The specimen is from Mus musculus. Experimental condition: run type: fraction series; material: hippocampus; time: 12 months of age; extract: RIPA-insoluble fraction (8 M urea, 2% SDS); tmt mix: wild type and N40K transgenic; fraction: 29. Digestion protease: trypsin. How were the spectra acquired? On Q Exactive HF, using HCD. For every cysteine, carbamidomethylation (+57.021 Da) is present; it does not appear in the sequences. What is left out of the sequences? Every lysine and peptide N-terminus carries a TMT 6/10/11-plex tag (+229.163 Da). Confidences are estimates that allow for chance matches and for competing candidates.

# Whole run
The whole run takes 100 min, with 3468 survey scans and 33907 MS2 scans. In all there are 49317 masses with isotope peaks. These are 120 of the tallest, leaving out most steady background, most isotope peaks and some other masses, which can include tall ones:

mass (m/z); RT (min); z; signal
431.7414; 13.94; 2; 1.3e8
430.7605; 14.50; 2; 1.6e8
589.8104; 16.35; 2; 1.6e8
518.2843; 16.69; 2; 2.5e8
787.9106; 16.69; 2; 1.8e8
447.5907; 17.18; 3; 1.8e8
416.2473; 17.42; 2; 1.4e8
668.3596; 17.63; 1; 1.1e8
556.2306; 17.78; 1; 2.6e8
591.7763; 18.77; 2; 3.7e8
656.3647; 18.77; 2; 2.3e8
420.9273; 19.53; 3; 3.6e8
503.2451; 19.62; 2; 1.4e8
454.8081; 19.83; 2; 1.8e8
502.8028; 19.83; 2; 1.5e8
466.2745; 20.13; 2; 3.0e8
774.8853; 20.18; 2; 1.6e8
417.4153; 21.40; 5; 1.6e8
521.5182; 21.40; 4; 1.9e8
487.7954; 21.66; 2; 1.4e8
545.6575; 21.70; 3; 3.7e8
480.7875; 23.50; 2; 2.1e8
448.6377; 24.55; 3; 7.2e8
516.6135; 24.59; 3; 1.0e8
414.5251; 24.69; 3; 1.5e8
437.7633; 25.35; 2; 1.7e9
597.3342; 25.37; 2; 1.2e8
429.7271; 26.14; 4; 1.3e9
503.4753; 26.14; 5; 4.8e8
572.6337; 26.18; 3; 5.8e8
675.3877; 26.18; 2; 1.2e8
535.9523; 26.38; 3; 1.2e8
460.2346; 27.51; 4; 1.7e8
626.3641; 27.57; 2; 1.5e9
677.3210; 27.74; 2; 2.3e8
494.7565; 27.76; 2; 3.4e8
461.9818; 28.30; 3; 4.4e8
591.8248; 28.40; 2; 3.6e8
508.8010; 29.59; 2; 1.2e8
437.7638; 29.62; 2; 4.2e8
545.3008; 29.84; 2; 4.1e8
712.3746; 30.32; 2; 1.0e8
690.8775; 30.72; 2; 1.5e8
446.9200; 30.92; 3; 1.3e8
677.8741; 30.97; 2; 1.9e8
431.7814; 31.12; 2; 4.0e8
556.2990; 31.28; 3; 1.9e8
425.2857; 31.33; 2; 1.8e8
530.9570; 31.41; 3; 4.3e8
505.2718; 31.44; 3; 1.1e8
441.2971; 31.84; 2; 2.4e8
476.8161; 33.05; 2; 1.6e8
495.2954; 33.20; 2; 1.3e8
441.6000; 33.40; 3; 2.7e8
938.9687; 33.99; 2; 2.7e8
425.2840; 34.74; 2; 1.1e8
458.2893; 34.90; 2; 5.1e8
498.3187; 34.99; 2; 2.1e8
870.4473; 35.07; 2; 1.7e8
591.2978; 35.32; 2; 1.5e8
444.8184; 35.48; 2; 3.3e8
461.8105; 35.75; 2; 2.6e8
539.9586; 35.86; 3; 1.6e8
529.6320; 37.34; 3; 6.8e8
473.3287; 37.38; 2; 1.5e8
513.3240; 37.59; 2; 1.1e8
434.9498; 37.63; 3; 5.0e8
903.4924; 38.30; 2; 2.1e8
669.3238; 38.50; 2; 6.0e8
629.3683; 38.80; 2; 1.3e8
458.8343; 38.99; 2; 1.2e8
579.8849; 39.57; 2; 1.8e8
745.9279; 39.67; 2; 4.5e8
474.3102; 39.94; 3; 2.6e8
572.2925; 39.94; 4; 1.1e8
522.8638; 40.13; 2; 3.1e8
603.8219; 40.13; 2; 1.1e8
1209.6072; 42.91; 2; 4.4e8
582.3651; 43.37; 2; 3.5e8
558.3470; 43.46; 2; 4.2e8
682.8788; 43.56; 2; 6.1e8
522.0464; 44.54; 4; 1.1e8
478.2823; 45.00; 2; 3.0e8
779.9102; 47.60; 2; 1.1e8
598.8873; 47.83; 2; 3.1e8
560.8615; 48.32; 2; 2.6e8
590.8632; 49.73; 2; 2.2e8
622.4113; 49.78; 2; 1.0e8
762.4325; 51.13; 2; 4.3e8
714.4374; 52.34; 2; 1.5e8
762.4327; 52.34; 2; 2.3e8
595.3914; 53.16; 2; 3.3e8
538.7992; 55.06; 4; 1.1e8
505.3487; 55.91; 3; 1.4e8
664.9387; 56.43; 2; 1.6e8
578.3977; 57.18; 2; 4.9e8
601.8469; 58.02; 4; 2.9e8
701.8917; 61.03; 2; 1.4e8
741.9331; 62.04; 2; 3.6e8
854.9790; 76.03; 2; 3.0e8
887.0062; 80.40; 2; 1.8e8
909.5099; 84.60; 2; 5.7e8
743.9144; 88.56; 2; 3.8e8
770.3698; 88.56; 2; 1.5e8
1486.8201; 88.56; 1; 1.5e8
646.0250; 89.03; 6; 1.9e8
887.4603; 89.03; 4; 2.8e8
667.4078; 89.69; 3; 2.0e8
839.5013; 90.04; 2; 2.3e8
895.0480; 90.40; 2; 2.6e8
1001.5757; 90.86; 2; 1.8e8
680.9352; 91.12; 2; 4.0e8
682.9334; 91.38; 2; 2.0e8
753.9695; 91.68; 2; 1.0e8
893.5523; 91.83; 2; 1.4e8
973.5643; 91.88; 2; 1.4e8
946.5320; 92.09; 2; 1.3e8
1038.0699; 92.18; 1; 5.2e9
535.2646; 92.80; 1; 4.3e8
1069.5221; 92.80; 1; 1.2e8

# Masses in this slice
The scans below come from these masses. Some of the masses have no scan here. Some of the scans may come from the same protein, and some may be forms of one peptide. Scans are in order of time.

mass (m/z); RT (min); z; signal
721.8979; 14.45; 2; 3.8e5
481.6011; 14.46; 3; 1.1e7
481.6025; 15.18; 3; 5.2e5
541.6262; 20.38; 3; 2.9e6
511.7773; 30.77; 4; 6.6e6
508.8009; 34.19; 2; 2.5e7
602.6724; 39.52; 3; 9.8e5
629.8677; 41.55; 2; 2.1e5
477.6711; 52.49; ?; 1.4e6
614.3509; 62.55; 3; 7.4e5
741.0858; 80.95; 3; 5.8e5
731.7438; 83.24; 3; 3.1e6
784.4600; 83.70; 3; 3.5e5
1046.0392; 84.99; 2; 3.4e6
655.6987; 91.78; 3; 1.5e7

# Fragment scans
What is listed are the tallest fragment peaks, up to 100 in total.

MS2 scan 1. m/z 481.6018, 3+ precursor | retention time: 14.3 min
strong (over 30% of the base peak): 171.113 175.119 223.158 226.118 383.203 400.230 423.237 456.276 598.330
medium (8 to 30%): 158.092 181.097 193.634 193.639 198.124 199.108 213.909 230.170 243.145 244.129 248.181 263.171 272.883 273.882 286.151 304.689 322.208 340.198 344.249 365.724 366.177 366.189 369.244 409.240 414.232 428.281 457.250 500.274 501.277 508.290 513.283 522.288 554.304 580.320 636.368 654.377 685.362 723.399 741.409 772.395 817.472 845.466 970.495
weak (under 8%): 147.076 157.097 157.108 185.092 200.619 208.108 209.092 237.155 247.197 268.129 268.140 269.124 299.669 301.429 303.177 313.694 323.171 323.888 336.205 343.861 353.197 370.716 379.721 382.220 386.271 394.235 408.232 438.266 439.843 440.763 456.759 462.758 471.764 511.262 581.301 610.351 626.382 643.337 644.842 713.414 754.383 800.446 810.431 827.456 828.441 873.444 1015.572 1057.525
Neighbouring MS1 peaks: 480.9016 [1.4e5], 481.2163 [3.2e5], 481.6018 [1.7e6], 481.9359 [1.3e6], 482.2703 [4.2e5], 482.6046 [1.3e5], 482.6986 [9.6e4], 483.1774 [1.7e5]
Likeliest peptide: RSPTSSPTPQR, 0.99
Peaks accounted for: [(175.119, "y1"), (303.177, "y2"), (400.230, "y3"), (200.619, "y3^2"), (501.277, "y4"), (598.330, "y5"), (299.669, "y5^2"), (685.362, "y6"), (772.395, "y7"), (873.444, "y8"), (970.495, "y9"), (1057.525, "y10"), (386.271, "b1"), (193.639, "b1^2"), (237.155, "b2^2"), (336.205, "b4^2"), (379.721, "b5^2"), (845.466, "b6"), (423.237, "b6^2"), (471.764, "b7^2"), (522.288, "b8^2"), (157.108, "y1-H2O"), (158.092, "y1-NH3"), (286.151, "y2-NH3"), (382.220, "y3-H2O"), (383.203, "y3-NH3"), (580.320, "y5-H2O"), (581.301, "y5-NH3"), (754.383, "y7-H2O"), (456.276, "b2-NH3"), (654.377, "b4-NH3"), (741.409, "b5-NH3"), (370.716, "b5-H2O^2"), (827.456, "b6-H2O"), (828.441, "b6-NH3"), (414.232, "b6-H2O^2"), (462.758, "b7-H2O^2"), (513.283, "b8-H2O^2"), (817.472, "a6"), (157.097, "internal SP-CO"), (171.113, "internal PT-CO"), (181.097, "internal PT-H2O"), (185.092, "internal SP"), (198.124, "internal PQ-CO"), (199.108, "internal PT"), (226.118, "internal PQ"), (230.170, "cleaved tag")]

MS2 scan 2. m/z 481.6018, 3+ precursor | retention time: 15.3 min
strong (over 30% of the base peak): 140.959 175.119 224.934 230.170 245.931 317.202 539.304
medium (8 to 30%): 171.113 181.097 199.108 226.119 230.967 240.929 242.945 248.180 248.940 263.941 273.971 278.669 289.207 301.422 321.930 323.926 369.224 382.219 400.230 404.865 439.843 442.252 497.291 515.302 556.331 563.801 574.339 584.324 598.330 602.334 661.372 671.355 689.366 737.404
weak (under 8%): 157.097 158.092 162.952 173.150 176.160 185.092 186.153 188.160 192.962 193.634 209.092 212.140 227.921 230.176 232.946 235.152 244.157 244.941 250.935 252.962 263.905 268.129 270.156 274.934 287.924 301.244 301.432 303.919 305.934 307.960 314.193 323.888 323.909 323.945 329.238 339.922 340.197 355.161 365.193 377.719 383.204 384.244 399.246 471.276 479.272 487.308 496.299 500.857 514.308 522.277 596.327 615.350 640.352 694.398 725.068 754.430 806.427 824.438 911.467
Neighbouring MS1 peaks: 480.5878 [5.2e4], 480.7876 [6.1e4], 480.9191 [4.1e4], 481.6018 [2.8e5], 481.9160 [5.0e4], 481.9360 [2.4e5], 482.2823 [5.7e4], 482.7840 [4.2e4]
Likeliest peptide: SPTSSPTPQRR, 0.99
Peaks accounted for: [(175.119, "y1"), (556.331, "y4"), (278.669, "y4^2"), (754.430, "y6"), (377.719, "y6^2"), (563.801, "y10^2"), (317.202, "b1"), (515.302, "b3"), (602.334, "b4"), (689.366, "b5"), (158.092, "y1-NH3"), (314.193, "y2-NH3"), (442.252, "y3-NH3"), (539.304, "y4-NH3"), (270.156, "y4-NH3^2"), (640.352, "y5-NH3"), (737.404, "y6-NH3"), (824.438, "y7-NH3"), (911.467, "y8-NH3"), (497.291, "b3-H2O"), (584.324, "b4-H2O"), (671.355, "b5-H2O"), (289.207, "a1"), (487.308, "a3"), (574.339, "a4"), (661.372, "a5"), (382.219, "internal PQR"), (230.170, "cleaved tag")]

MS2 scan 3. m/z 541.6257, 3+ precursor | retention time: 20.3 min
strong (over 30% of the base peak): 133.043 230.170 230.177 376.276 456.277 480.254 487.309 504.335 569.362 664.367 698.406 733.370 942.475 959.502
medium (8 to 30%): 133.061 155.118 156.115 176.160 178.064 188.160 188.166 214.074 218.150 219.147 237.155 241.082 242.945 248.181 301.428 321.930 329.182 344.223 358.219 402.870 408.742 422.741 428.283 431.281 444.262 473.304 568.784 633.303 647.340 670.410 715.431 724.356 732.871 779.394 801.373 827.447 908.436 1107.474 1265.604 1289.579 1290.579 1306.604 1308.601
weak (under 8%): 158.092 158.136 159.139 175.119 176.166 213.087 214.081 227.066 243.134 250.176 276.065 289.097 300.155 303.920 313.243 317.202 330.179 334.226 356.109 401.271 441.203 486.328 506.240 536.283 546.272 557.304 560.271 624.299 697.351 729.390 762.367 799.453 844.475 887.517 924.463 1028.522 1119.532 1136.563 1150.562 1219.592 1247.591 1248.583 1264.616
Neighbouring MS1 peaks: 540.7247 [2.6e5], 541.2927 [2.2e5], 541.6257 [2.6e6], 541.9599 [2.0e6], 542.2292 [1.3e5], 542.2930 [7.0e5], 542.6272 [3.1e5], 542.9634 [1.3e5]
Likeliest peptide: SRIEEDCQK, 0.99
Peaks accounted for: [(376.276, "y1"), (504.335, "y2"), (664.367, "y3"), (779.394, "y4"), (908.436, "y5"), (1150.562, "y7"), (317.202, "b1"), (473.304, "b2"), (237.155, "b2^2"), (715.431, "b4"), (358.219, "b4^2"), (844.475, "b5"), (422.741, "b5^2"), (959.502, "b6"), (480.254, "b6^2"), (1119.532, "b7"), (560.271, "b7^2"), (1247.591, "b8"), (624.299, "b8^2"), (486.328, "y2-H2O"), (487.309, "y2-NH3"), (647.340, "y3-NH3"), (762.367, "y4-NH3"), (456.277, "b2-NH3"), (569.362, "b3-NH3"), (698.406, "b4-NH3"), (827.447, "b5-NH3"), (942.475, "b6-NH3"), (1219.592, "a8"), (243.134, "internal IE"), (276.065, "internal DC"), (289.097, "internal CQ"), (133.043, "immonium C(cam)"), (230.170, "cleaved tag")]

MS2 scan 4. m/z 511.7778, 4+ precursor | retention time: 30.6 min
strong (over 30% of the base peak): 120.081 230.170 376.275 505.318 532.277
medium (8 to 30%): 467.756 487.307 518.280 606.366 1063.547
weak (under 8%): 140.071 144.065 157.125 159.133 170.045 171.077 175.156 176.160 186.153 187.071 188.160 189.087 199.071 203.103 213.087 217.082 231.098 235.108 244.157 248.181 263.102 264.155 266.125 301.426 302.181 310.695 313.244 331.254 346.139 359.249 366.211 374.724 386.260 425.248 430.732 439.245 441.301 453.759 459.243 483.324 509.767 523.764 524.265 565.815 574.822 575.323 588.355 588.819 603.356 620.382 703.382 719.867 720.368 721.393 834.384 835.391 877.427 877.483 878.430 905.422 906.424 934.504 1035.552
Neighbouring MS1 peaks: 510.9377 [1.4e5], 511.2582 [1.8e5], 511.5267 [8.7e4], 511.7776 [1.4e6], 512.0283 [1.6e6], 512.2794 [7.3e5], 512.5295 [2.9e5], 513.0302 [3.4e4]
Likeliest peptide: unassigned

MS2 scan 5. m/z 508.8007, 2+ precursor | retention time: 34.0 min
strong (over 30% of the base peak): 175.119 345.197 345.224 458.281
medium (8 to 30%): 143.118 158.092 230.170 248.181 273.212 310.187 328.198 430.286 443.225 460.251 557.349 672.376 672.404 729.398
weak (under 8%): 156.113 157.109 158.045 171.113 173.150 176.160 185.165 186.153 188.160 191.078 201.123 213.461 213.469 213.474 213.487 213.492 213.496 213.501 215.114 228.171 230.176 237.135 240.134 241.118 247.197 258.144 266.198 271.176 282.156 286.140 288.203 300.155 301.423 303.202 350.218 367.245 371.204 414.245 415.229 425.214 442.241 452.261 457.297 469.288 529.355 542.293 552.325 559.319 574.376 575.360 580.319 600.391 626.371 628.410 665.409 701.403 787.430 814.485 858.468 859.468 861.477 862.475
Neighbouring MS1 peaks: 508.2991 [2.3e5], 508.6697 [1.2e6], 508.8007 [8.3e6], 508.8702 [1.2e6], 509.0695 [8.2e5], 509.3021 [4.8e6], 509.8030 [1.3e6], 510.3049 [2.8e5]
Likeliest peptide: DTLP[Oxidation]GLR, 0.55
Peaks accounted for: [(175.119, "y1"), (288.203, "y2"), (345.224, "y3"), (672.404, "y6"), (345.197, "b1"), (672.376, "b4"), (729.398, "b5"), (157.109, "y1-H2O"), (158.092, "y1-NH3"), (271.176, "y2-NH3"), (328.198, "y3-NH3"), (701.403, "a5"), (143.118, "internal GL-CO"), (171.113, "internal GL"), (230.170, "cleaved tag")]

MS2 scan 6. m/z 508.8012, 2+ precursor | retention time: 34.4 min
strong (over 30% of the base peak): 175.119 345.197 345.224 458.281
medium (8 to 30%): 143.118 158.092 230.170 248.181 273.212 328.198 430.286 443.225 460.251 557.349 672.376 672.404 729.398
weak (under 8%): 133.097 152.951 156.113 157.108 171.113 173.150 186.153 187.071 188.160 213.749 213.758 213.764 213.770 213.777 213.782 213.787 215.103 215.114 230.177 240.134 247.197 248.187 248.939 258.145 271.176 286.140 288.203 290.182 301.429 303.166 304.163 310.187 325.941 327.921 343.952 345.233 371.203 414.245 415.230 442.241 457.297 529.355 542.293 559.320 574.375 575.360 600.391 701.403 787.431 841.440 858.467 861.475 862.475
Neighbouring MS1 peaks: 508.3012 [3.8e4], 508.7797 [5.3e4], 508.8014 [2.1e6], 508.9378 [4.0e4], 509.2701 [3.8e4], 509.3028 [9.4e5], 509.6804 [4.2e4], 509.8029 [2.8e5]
Likeliest peptide: DTLP[Oxidation]GLR, 0.55
Peaks accounted for: [(175.119, "y1"), (288.203, "y2"), (345.224, "y3"), (672.404, "y6"), (345.197, "b1"), (672.376, "b4"), (729.398, "b5"), (157.108, "y1-H2O"), (158.092, "y1-NH3"), (271.176, "y2-NH3"), (328.198, "y3-NH3"), (701.403, "a5"), (143.118, "internal GL-CO"), (171.113, "internal GL"), (230.170, "cleaved tag")]

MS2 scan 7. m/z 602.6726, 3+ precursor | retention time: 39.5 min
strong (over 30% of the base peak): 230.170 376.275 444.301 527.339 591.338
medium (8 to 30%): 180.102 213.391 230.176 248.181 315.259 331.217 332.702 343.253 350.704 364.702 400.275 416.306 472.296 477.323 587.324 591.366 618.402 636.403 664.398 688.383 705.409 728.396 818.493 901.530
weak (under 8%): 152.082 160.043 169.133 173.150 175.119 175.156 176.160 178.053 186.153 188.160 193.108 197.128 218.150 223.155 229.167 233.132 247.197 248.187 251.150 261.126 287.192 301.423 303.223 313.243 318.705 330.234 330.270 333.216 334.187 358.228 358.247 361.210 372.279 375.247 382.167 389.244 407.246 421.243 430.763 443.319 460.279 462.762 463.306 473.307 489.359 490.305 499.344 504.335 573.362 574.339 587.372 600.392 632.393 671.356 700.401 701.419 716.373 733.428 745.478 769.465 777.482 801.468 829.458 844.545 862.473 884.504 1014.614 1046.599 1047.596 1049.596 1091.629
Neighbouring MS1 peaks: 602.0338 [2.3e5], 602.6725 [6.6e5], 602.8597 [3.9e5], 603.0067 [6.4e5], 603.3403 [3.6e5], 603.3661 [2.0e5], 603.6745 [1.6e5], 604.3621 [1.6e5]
Likeliest peptide: TIM[Oxidation]HLM[Oxidation]INNTK, 0.99
Peaks accounted for: [(376.275, "y1"), (477.323, "y2"), (591.366, "y3"), (705.409, "y4"), (818.493, "y5"), (331.217, "b1"), (444.301, "b2"), (591.338, "b3"), (728.396, "b4"), (364.702, "b4^2"), (421.243, "b5^2"), (574.339, "y3-NH3"), (688.383, "y4-NH3"), (801.468, "y5-NH3"), (901.530, "y6-CH4SO"), (1014.614, "y7-CH4SO"), (527.339, "b3-CH4SO"), (664.398, "b4-CH4SO"), (777.482, "b5-CH4SO"), (303.223, "a1"), (416.306, "a2"), (700.401, "a4"), (230.170, "cleaved tag")]

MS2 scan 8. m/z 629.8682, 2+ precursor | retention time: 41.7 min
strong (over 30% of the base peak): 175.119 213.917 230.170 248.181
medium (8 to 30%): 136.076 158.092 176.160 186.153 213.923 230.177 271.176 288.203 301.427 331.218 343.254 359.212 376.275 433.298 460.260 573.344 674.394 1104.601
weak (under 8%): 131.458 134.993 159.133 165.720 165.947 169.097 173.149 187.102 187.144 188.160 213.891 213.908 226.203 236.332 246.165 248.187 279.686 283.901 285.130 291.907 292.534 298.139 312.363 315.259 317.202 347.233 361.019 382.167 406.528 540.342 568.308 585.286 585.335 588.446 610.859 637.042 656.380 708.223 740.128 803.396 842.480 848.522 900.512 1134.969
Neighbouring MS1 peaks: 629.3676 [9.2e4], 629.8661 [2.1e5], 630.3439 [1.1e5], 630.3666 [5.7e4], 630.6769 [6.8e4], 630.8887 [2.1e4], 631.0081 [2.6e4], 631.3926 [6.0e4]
Likeliest peptide: ETLTPAELR, 0.90
Peaks accounted for: [(175.119, "y1"), (288.203, "y2"), (585.335, "y5"), (900.512, "y8"), (359.212, "b1"), (460.260, "b2"), (573.344, "b3"), (674.394, "b4"), (842.480, "b6"), (158.092, "y1-NH3"), (271.176, "y2-NH3"), (568.308, "y5-NH3"), (656.380, "b4-H2O"), (331.218, "a1"), (298.139, "internal PAE"), (230.170, "cleaved tag")]

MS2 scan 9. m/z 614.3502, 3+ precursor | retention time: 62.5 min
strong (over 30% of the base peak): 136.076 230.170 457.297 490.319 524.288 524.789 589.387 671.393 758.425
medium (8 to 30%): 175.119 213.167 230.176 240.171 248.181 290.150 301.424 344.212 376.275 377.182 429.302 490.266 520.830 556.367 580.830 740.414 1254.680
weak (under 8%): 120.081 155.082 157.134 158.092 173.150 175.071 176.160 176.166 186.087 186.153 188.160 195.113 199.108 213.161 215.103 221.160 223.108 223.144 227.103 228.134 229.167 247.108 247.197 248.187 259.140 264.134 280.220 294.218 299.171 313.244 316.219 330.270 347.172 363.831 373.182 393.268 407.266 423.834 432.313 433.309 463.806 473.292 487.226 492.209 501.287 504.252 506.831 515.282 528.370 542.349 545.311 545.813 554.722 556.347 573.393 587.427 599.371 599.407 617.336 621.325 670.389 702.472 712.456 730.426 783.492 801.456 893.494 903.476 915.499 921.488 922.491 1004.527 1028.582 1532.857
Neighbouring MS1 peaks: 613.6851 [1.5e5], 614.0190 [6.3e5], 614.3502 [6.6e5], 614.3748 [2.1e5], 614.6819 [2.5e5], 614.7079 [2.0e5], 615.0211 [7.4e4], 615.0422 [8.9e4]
Likeliest peptide: NLVDSYM[Oxidation]AIVNK, 0.99
Peaks accounted for: [(376.275, "y1"), (490.319, "y2"), (589.387, "y3"), (702.472, "y4"), (344.212, "b1"), (457.297, "b2"), (556.367, "b3"), (671.393, "b4"), (758.425, "b5"), (921.488, "b6"), (473.292, "y2-NH3"), (740.414, "b5-H2O"), (903.476, "b6-H2O"), (1004.527, "b7-CH4SO"), (316.219, "a1"), (429.302, "a2"), (528.370, "a3"), (730.426, "a5"), (893.494, "a6"), (213.161, "internal LV"), (215.103, "internal VD"), (136.076, "immonium Y"), (230.170, "cleaved tag"), (922.491, "b6 M+1")]

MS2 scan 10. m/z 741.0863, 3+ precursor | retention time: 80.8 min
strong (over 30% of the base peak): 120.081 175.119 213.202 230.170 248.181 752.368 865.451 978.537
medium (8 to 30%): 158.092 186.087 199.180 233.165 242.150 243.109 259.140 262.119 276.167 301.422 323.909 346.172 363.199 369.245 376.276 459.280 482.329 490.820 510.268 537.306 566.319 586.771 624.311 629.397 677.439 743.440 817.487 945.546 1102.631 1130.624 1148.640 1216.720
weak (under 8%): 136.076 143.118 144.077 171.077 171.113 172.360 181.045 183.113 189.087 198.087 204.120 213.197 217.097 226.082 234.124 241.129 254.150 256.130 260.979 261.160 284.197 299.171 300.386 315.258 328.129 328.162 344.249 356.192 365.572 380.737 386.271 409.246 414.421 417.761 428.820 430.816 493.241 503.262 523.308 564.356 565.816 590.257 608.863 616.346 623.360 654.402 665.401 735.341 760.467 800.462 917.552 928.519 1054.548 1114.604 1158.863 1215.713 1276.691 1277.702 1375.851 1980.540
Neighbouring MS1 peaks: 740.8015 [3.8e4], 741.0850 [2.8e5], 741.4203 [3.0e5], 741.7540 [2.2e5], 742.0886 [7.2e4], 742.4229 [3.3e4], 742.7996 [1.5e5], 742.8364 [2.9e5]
Likeliest peptide: RLFNGQQGIIIQNFSTR, 0.99
Peaks accounted for: [(175.119, "y1"), (276.167, "y2"), (363.199, "y3"), (510.268, "y4"), (624.311, "y5"), (752.368, "y6"), (865.451, "y7"), (978.537, "y8"), (1148.640, "y10"), (1276.691, "y11"), (386.271, "b1"), (760.467, "b4"), (380.737, "b4^2"), (817.487, "b5"), (409.246, "b5^2"), (945.546, "b6"), (537.306, "b7^2"), (1130.624, "b8"), (565.816, "b8^2"), (158.092, "y1-NH3"), (259.140, "y2-NH3"), (346.172, "y3-NH3"), (493.241, "y4-NH3"), (735.341, "y6-NH3"), (482.329, "b2-NH3"), (629.397, "b3-NH3"), (743.440, "b4-NH3"), (800.462, "b5-NH3"), (928.519, "b6-NH3"), (917.552, "a6"), (1102.631, "a8"), (143.118, "internal GI-CO"), (171.077, "internal ST-H2O"), (171.113, "internal GI"), (186.087, "internal GQ"), (189.087, "internal ST"), (233.165, "internal LF-CO"), (234.124, "internal FN-CO"), (242.150, "internal IQ"), (243.109, "internal QN"), (261.160, "internal LF"), (262.119, "internal FN"), (284.197, "internal GII"), (299.171, "internal QGI"), (356.192, "internal IQN"), (503.262, "internal IQNF"), (120.081, "immonium F"), (230.170, "cleaved tag"), (1277.702, "y11 M+1")]

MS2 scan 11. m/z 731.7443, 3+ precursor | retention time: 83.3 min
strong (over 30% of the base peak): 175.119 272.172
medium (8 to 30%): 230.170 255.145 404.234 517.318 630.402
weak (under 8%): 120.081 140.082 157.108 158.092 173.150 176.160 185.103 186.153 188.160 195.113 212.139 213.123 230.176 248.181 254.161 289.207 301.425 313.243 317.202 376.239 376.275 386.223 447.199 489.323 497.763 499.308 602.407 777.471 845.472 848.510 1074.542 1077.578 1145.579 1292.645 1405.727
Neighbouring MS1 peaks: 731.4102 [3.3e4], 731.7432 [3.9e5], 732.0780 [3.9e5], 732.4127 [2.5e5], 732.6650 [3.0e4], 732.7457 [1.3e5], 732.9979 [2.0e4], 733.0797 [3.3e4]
Likeliest peptide: SSIIFAGGDKWSVDPR, 0.99
Peaks accounted for: [(175.119, "y1"), (272.172, "y2"), (317.202, "b1"), (404.234, "b2"), (517.318, "b3"), (630.402, "b4"), (777.471, "b5"), (848.510, "b6"), (1077.578, "b9"), (157.108, "y1-H2O"), (158.092, "y1-NH3"), (254.161, "y2-H2O"), (255.145, "y2-NH3"), (386.223, "b2-H2O"), (499.308, "b3-H2O"), (845.472, "b12-H2O^2"), (289.207, "a1"), (376.239, "a2"), (489.323, "a3"), (602.407, "a4"), (120.081, "immonium F"), (230.170, "cleaved tag")]

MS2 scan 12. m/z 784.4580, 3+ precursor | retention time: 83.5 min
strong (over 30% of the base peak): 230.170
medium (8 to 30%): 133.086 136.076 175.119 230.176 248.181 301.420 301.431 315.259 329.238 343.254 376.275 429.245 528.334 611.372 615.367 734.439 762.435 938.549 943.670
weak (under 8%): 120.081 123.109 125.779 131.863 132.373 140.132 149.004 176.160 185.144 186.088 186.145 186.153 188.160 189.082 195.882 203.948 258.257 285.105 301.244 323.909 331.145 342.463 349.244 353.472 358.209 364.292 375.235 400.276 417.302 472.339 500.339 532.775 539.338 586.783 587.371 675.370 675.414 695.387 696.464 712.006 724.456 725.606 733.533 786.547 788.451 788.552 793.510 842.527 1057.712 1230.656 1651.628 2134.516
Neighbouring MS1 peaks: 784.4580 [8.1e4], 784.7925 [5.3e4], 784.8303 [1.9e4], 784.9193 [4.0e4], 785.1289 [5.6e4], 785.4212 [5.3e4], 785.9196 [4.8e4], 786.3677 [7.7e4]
Likeliest peptide: LGQM[Oxidation]IVDYENPLKK, 0.99
Peaks accounted for: [(376.275, "y1"), (733.533, "y2"), (943.670, "y4"), (472.339, "y4^2"), (1057.712, "y5"), (675.414, "y7^2"), (343.254, "b1"), (400.276, "b2"), (528.334, "b3"), (675.370, "b4"), (788.451, "b5"), (611.372, "b4-CH4SO"), (724.456, "b5-CH4SO"), (938.549, "b7-CH4SO"), (1230.656, "b9-CH4SO"), (315.259, "a1"), (500.339, "a3"), (136.076, "immonium Y"), (230.170, "cleaved tag")]

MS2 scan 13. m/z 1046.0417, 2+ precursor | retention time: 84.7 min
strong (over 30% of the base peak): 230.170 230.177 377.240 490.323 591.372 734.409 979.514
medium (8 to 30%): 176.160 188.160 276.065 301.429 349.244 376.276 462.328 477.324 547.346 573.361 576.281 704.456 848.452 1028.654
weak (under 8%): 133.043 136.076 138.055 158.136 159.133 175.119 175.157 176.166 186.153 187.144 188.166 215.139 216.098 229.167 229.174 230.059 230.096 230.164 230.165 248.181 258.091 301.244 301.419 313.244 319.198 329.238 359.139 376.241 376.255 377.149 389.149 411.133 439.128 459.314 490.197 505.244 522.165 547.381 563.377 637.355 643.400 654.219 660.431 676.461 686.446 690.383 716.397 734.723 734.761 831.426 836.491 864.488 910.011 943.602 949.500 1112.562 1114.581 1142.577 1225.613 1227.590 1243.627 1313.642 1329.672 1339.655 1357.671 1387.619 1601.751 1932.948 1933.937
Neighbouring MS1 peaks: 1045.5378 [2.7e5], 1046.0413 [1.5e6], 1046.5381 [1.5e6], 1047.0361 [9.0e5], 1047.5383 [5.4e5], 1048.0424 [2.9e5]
Likeliest peptide: FITICDYTNPCTK, 0.99
Peaks accounted for: [(376.276, "y1"), (477.324, "y2"), (637.355, "y3"), (734.409, "y4"), (848.452, "y5"), (949.500, "y6"), (1112.562, "y7"), (1227.590, "y8"), (1387.619, "y9"), (1601.751, "y11"), (377.240, "b1"), (490.323, "b2"), (591.372, "b3"), (704.456, "b4"), (864.488, "b5"), (979.514, "b6"), (1142.577, "b7"), (1243.627, "b8"), (1357.671, "b9"), (459.314, "y2-H2O"), (716.397, "y4-H2O"), (831.426, "y5-NH3"), (573.361, "b3-H2O"), (686.446, "b4-H2O"), (1225.613, "b8-H2O"), (1339.655, "b9-H2O"), (349.244, "a1"), (462.328, "a2"), (563.377, "a3"), (676.461, "a4"), (836.491, "a5"), (1114.581, "a7"), (1329.672, "a9"), (187.144, "internal IT-CO"), (215.139, "internal IT"), (216.098, "internal TN"), (230.096, "internal PC-CO"), (258.091, "internal PC"), (276.065, "internal CD"), (359.139, "internal PCT"), (389.149, "internal ICD"), (439.128, "internal CDY"), (490.197, "internal TICD"), (133.043, "immonium C(cam)"), (136.076, "immonium Y"), (230.170, "cleaved tag")]

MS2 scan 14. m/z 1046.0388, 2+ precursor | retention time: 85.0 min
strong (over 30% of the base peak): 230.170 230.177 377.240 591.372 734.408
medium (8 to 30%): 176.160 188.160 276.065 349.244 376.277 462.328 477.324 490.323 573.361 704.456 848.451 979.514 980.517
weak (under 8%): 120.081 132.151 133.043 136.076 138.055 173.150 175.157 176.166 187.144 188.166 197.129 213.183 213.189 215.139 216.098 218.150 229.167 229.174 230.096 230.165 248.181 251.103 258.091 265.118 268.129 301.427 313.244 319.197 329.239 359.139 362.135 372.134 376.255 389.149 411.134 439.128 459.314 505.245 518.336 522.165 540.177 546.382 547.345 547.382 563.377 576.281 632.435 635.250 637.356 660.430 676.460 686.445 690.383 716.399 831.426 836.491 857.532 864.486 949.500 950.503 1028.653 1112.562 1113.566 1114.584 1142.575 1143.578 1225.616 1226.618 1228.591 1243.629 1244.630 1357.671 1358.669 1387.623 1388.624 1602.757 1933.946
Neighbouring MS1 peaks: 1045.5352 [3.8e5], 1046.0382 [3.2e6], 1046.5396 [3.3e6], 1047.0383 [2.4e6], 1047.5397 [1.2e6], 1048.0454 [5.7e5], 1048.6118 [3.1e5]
The same precursor as scan 13 and at about the same time. Shared peaks include scan 13's y1, y2, y3, y4, y5, y6, y7 and y9.
Likeliest peptide: FITICDYTNPCTK, 0.99
Peaks accounted for: [(376.277, "y1"), (477.324, "y2"), (637.356, "y3"), (734.408, "y4"), (848.451, "y5"), (949.500, "y6"), (1112.562, "y7"), (1387.623, "y9"), (377.240, "b1"), (490.323, "b2"), (591.372, "b3"), (704.456, "b4"), (864.486, "b5"), (979.514, "b6"), (1142.575, "b7"), (1243.629, "b8"), (1357.671, "b9"), (459.314, "y2-H2O"), (716.399, "y4-H2O"), (831.426, "y5-NH3"), (573.361, "b3-H2O"), (686.445, "b4-H2O"), (1225.616, "b8-H2O"), (349.244, "a1"), (462.328, "a2"), (563.377, "a3"), (676.460, "a4"), (836.491, "a5"), (1114.584, "a7"), (187.144, "internal IT-CO"), (197.129, "internal IT-H2O"), (215.139, "internal IT"), (216.098, "internal TN"), (230.096, "internal PC-CO"), (258.091, "internal PC"), (265.118, "internal YT"), (276.065, "internal CD"), (359.139, "internal PCT"), (372.134, "internal NPC"), (389.149, "internal ICD"), (439.128, "internal CDY"), (540.177, "internal CDYT"), (120.081, "immonium F"), (133.043, "immonium C(cam)"), (136.076, "immonium Y"), (230.170, "cleaved tag"), (950.503, "y6 M+1"), (980.517, "b6 M+1"), (1388.624, "y9 M+1")]

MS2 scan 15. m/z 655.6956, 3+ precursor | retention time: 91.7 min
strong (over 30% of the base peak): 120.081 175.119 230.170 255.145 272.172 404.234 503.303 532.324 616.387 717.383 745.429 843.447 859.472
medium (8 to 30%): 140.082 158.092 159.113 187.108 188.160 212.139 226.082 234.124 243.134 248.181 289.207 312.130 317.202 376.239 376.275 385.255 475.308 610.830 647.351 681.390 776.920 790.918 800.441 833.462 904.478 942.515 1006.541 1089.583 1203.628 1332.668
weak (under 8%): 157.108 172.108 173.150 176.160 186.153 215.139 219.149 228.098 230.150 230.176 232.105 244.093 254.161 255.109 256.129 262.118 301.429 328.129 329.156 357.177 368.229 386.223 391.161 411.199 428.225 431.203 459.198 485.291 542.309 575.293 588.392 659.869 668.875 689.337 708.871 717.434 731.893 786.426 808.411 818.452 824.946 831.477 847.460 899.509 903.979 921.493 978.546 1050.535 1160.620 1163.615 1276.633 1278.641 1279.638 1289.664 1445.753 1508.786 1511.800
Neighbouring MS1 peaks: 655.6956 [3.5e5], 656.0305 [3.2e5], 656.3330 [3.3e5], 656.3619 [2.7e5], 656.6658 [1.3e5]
Likeliest peptide: SSVLENFVGRDFLPR, 0.99
Peaks accounted for: [(175.119, "y1"), (272.172, "y2"), (385.255, "y3"), (532.324, "y4"), (647.351, "y5"), (610.830, "y10^2"), (731.893, "y12^2"), (824.946, "y14^2"), (317.202, "b1"), (404.234, "b2"), (503.303, "b3"), (616.387, "b4"), (745.429, "b5"), (859.472, "b6"), (1006.541, "b7"), (659.869, "b10^2"), (717.383, "b11^2"), (790.918, "b12^2"), (847.460, "b13^2"), (157.108, "y1-H2O"), (158.092, "y1-NH3"), (254.161, "y2-H2O"), (255.145, "y2-NH3"), (368.229, "y3-NH3"), (786.426, "y6-NH3"), (843.447, "y7-NH3"), (942.515, "y8-NH3"), (1089.583, "y9-NH3"), (1203.628, "y10-NH3"), (1332.668, "y11-NH3"), (1445.753, "y12-NH3"), (386.223, "b2-H2O"), (485.291, "b3-H2O"), (708.871, "b11-NH3^2"), (289.207, "a1"), (376.239, "a2"), (475.308, "a3"), (588.392, "a4"), (717.434, "a5"), (831.477, "a6"), (978.546, "a7"), (159.113, "internal SV-CO"), (187.108, "internal SV"), (215.139, "internal LE-CO"), (226.082, "internal EN-H2O"), (234.124, "internal NF-CO"), (243.134, "internal LE"), (244.093, "internal EN"), (262.118, "internal NF"), (329.156, "internal GRD"), (357.177, "internal LEN"), (391.161, "internal ENF"), (428.225, "internal VGRD"), (120.081, "immonium F"), (230.170, "cleaved tag")]

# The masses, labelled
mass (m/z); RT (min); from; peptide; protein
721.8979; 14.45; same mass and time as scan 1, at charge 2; RSPTSSPTPQR; Dnm1
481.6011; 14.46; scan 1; RSPTSSPTPQR; Dnm1
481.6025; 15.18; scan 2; SPTSSPTPQRR; Dnm1
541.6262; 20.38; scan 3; SRIEEDCQK; Myd88
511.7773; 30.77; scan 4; no label; -
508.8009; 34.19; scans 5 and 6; DTLP[Oxidation]GLR (uncertain); Dnm1, if the peptide is right
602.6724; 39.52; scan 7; TIM[Oxidation]HLM[Oxidation]INNTK; Dnm1 (or a close relative)
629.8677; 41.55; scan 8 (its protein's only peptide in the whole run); ETLTPAELR; S100a14 (rests on one peptide)
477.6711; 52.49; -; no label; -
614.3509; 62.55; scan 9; NLVDSYM[Oxidation]AIVNK; Dnm1
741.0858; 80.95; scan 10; RLFNGQQGIIIQNFSTR; Negr1
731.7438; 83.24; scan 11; SSIIFAGGDKWSVDPR; Negr1
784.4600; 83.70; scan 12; LGQM[Oxidation]IVDYENPLKK; Nckap1
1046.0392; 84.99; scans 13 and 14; FITICDYTNPCTK; Myd88
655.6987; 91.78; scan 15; SSVLENFVGRDFLPR; Dnm1 (or a close relative)

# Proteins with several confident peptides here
- Scans 1, 2, 7, 9 and 15: 5 peptides of Dynamin-1 (Dnm1, P39053). These scans cover residues 45-59, 664-675, 684-694 and 773-784 of its 867 residues. 2 of the peptides could also come from a close relative. Scans 5 and 6 may belong here too.
- Scans 3, 13 and 14: 2 peptides of Myeloid differentiation primary response protein MyD88 (Myd88, P22366). These scans cover residues 107-115 and 270-282 of its 296 residues.
- Scans 10 and 11: 2 peptides of Neuronal growth regulator 1 (Negr1, Q80Z24). These scans cover residues 69-84 and 257-273 of its 348 residues.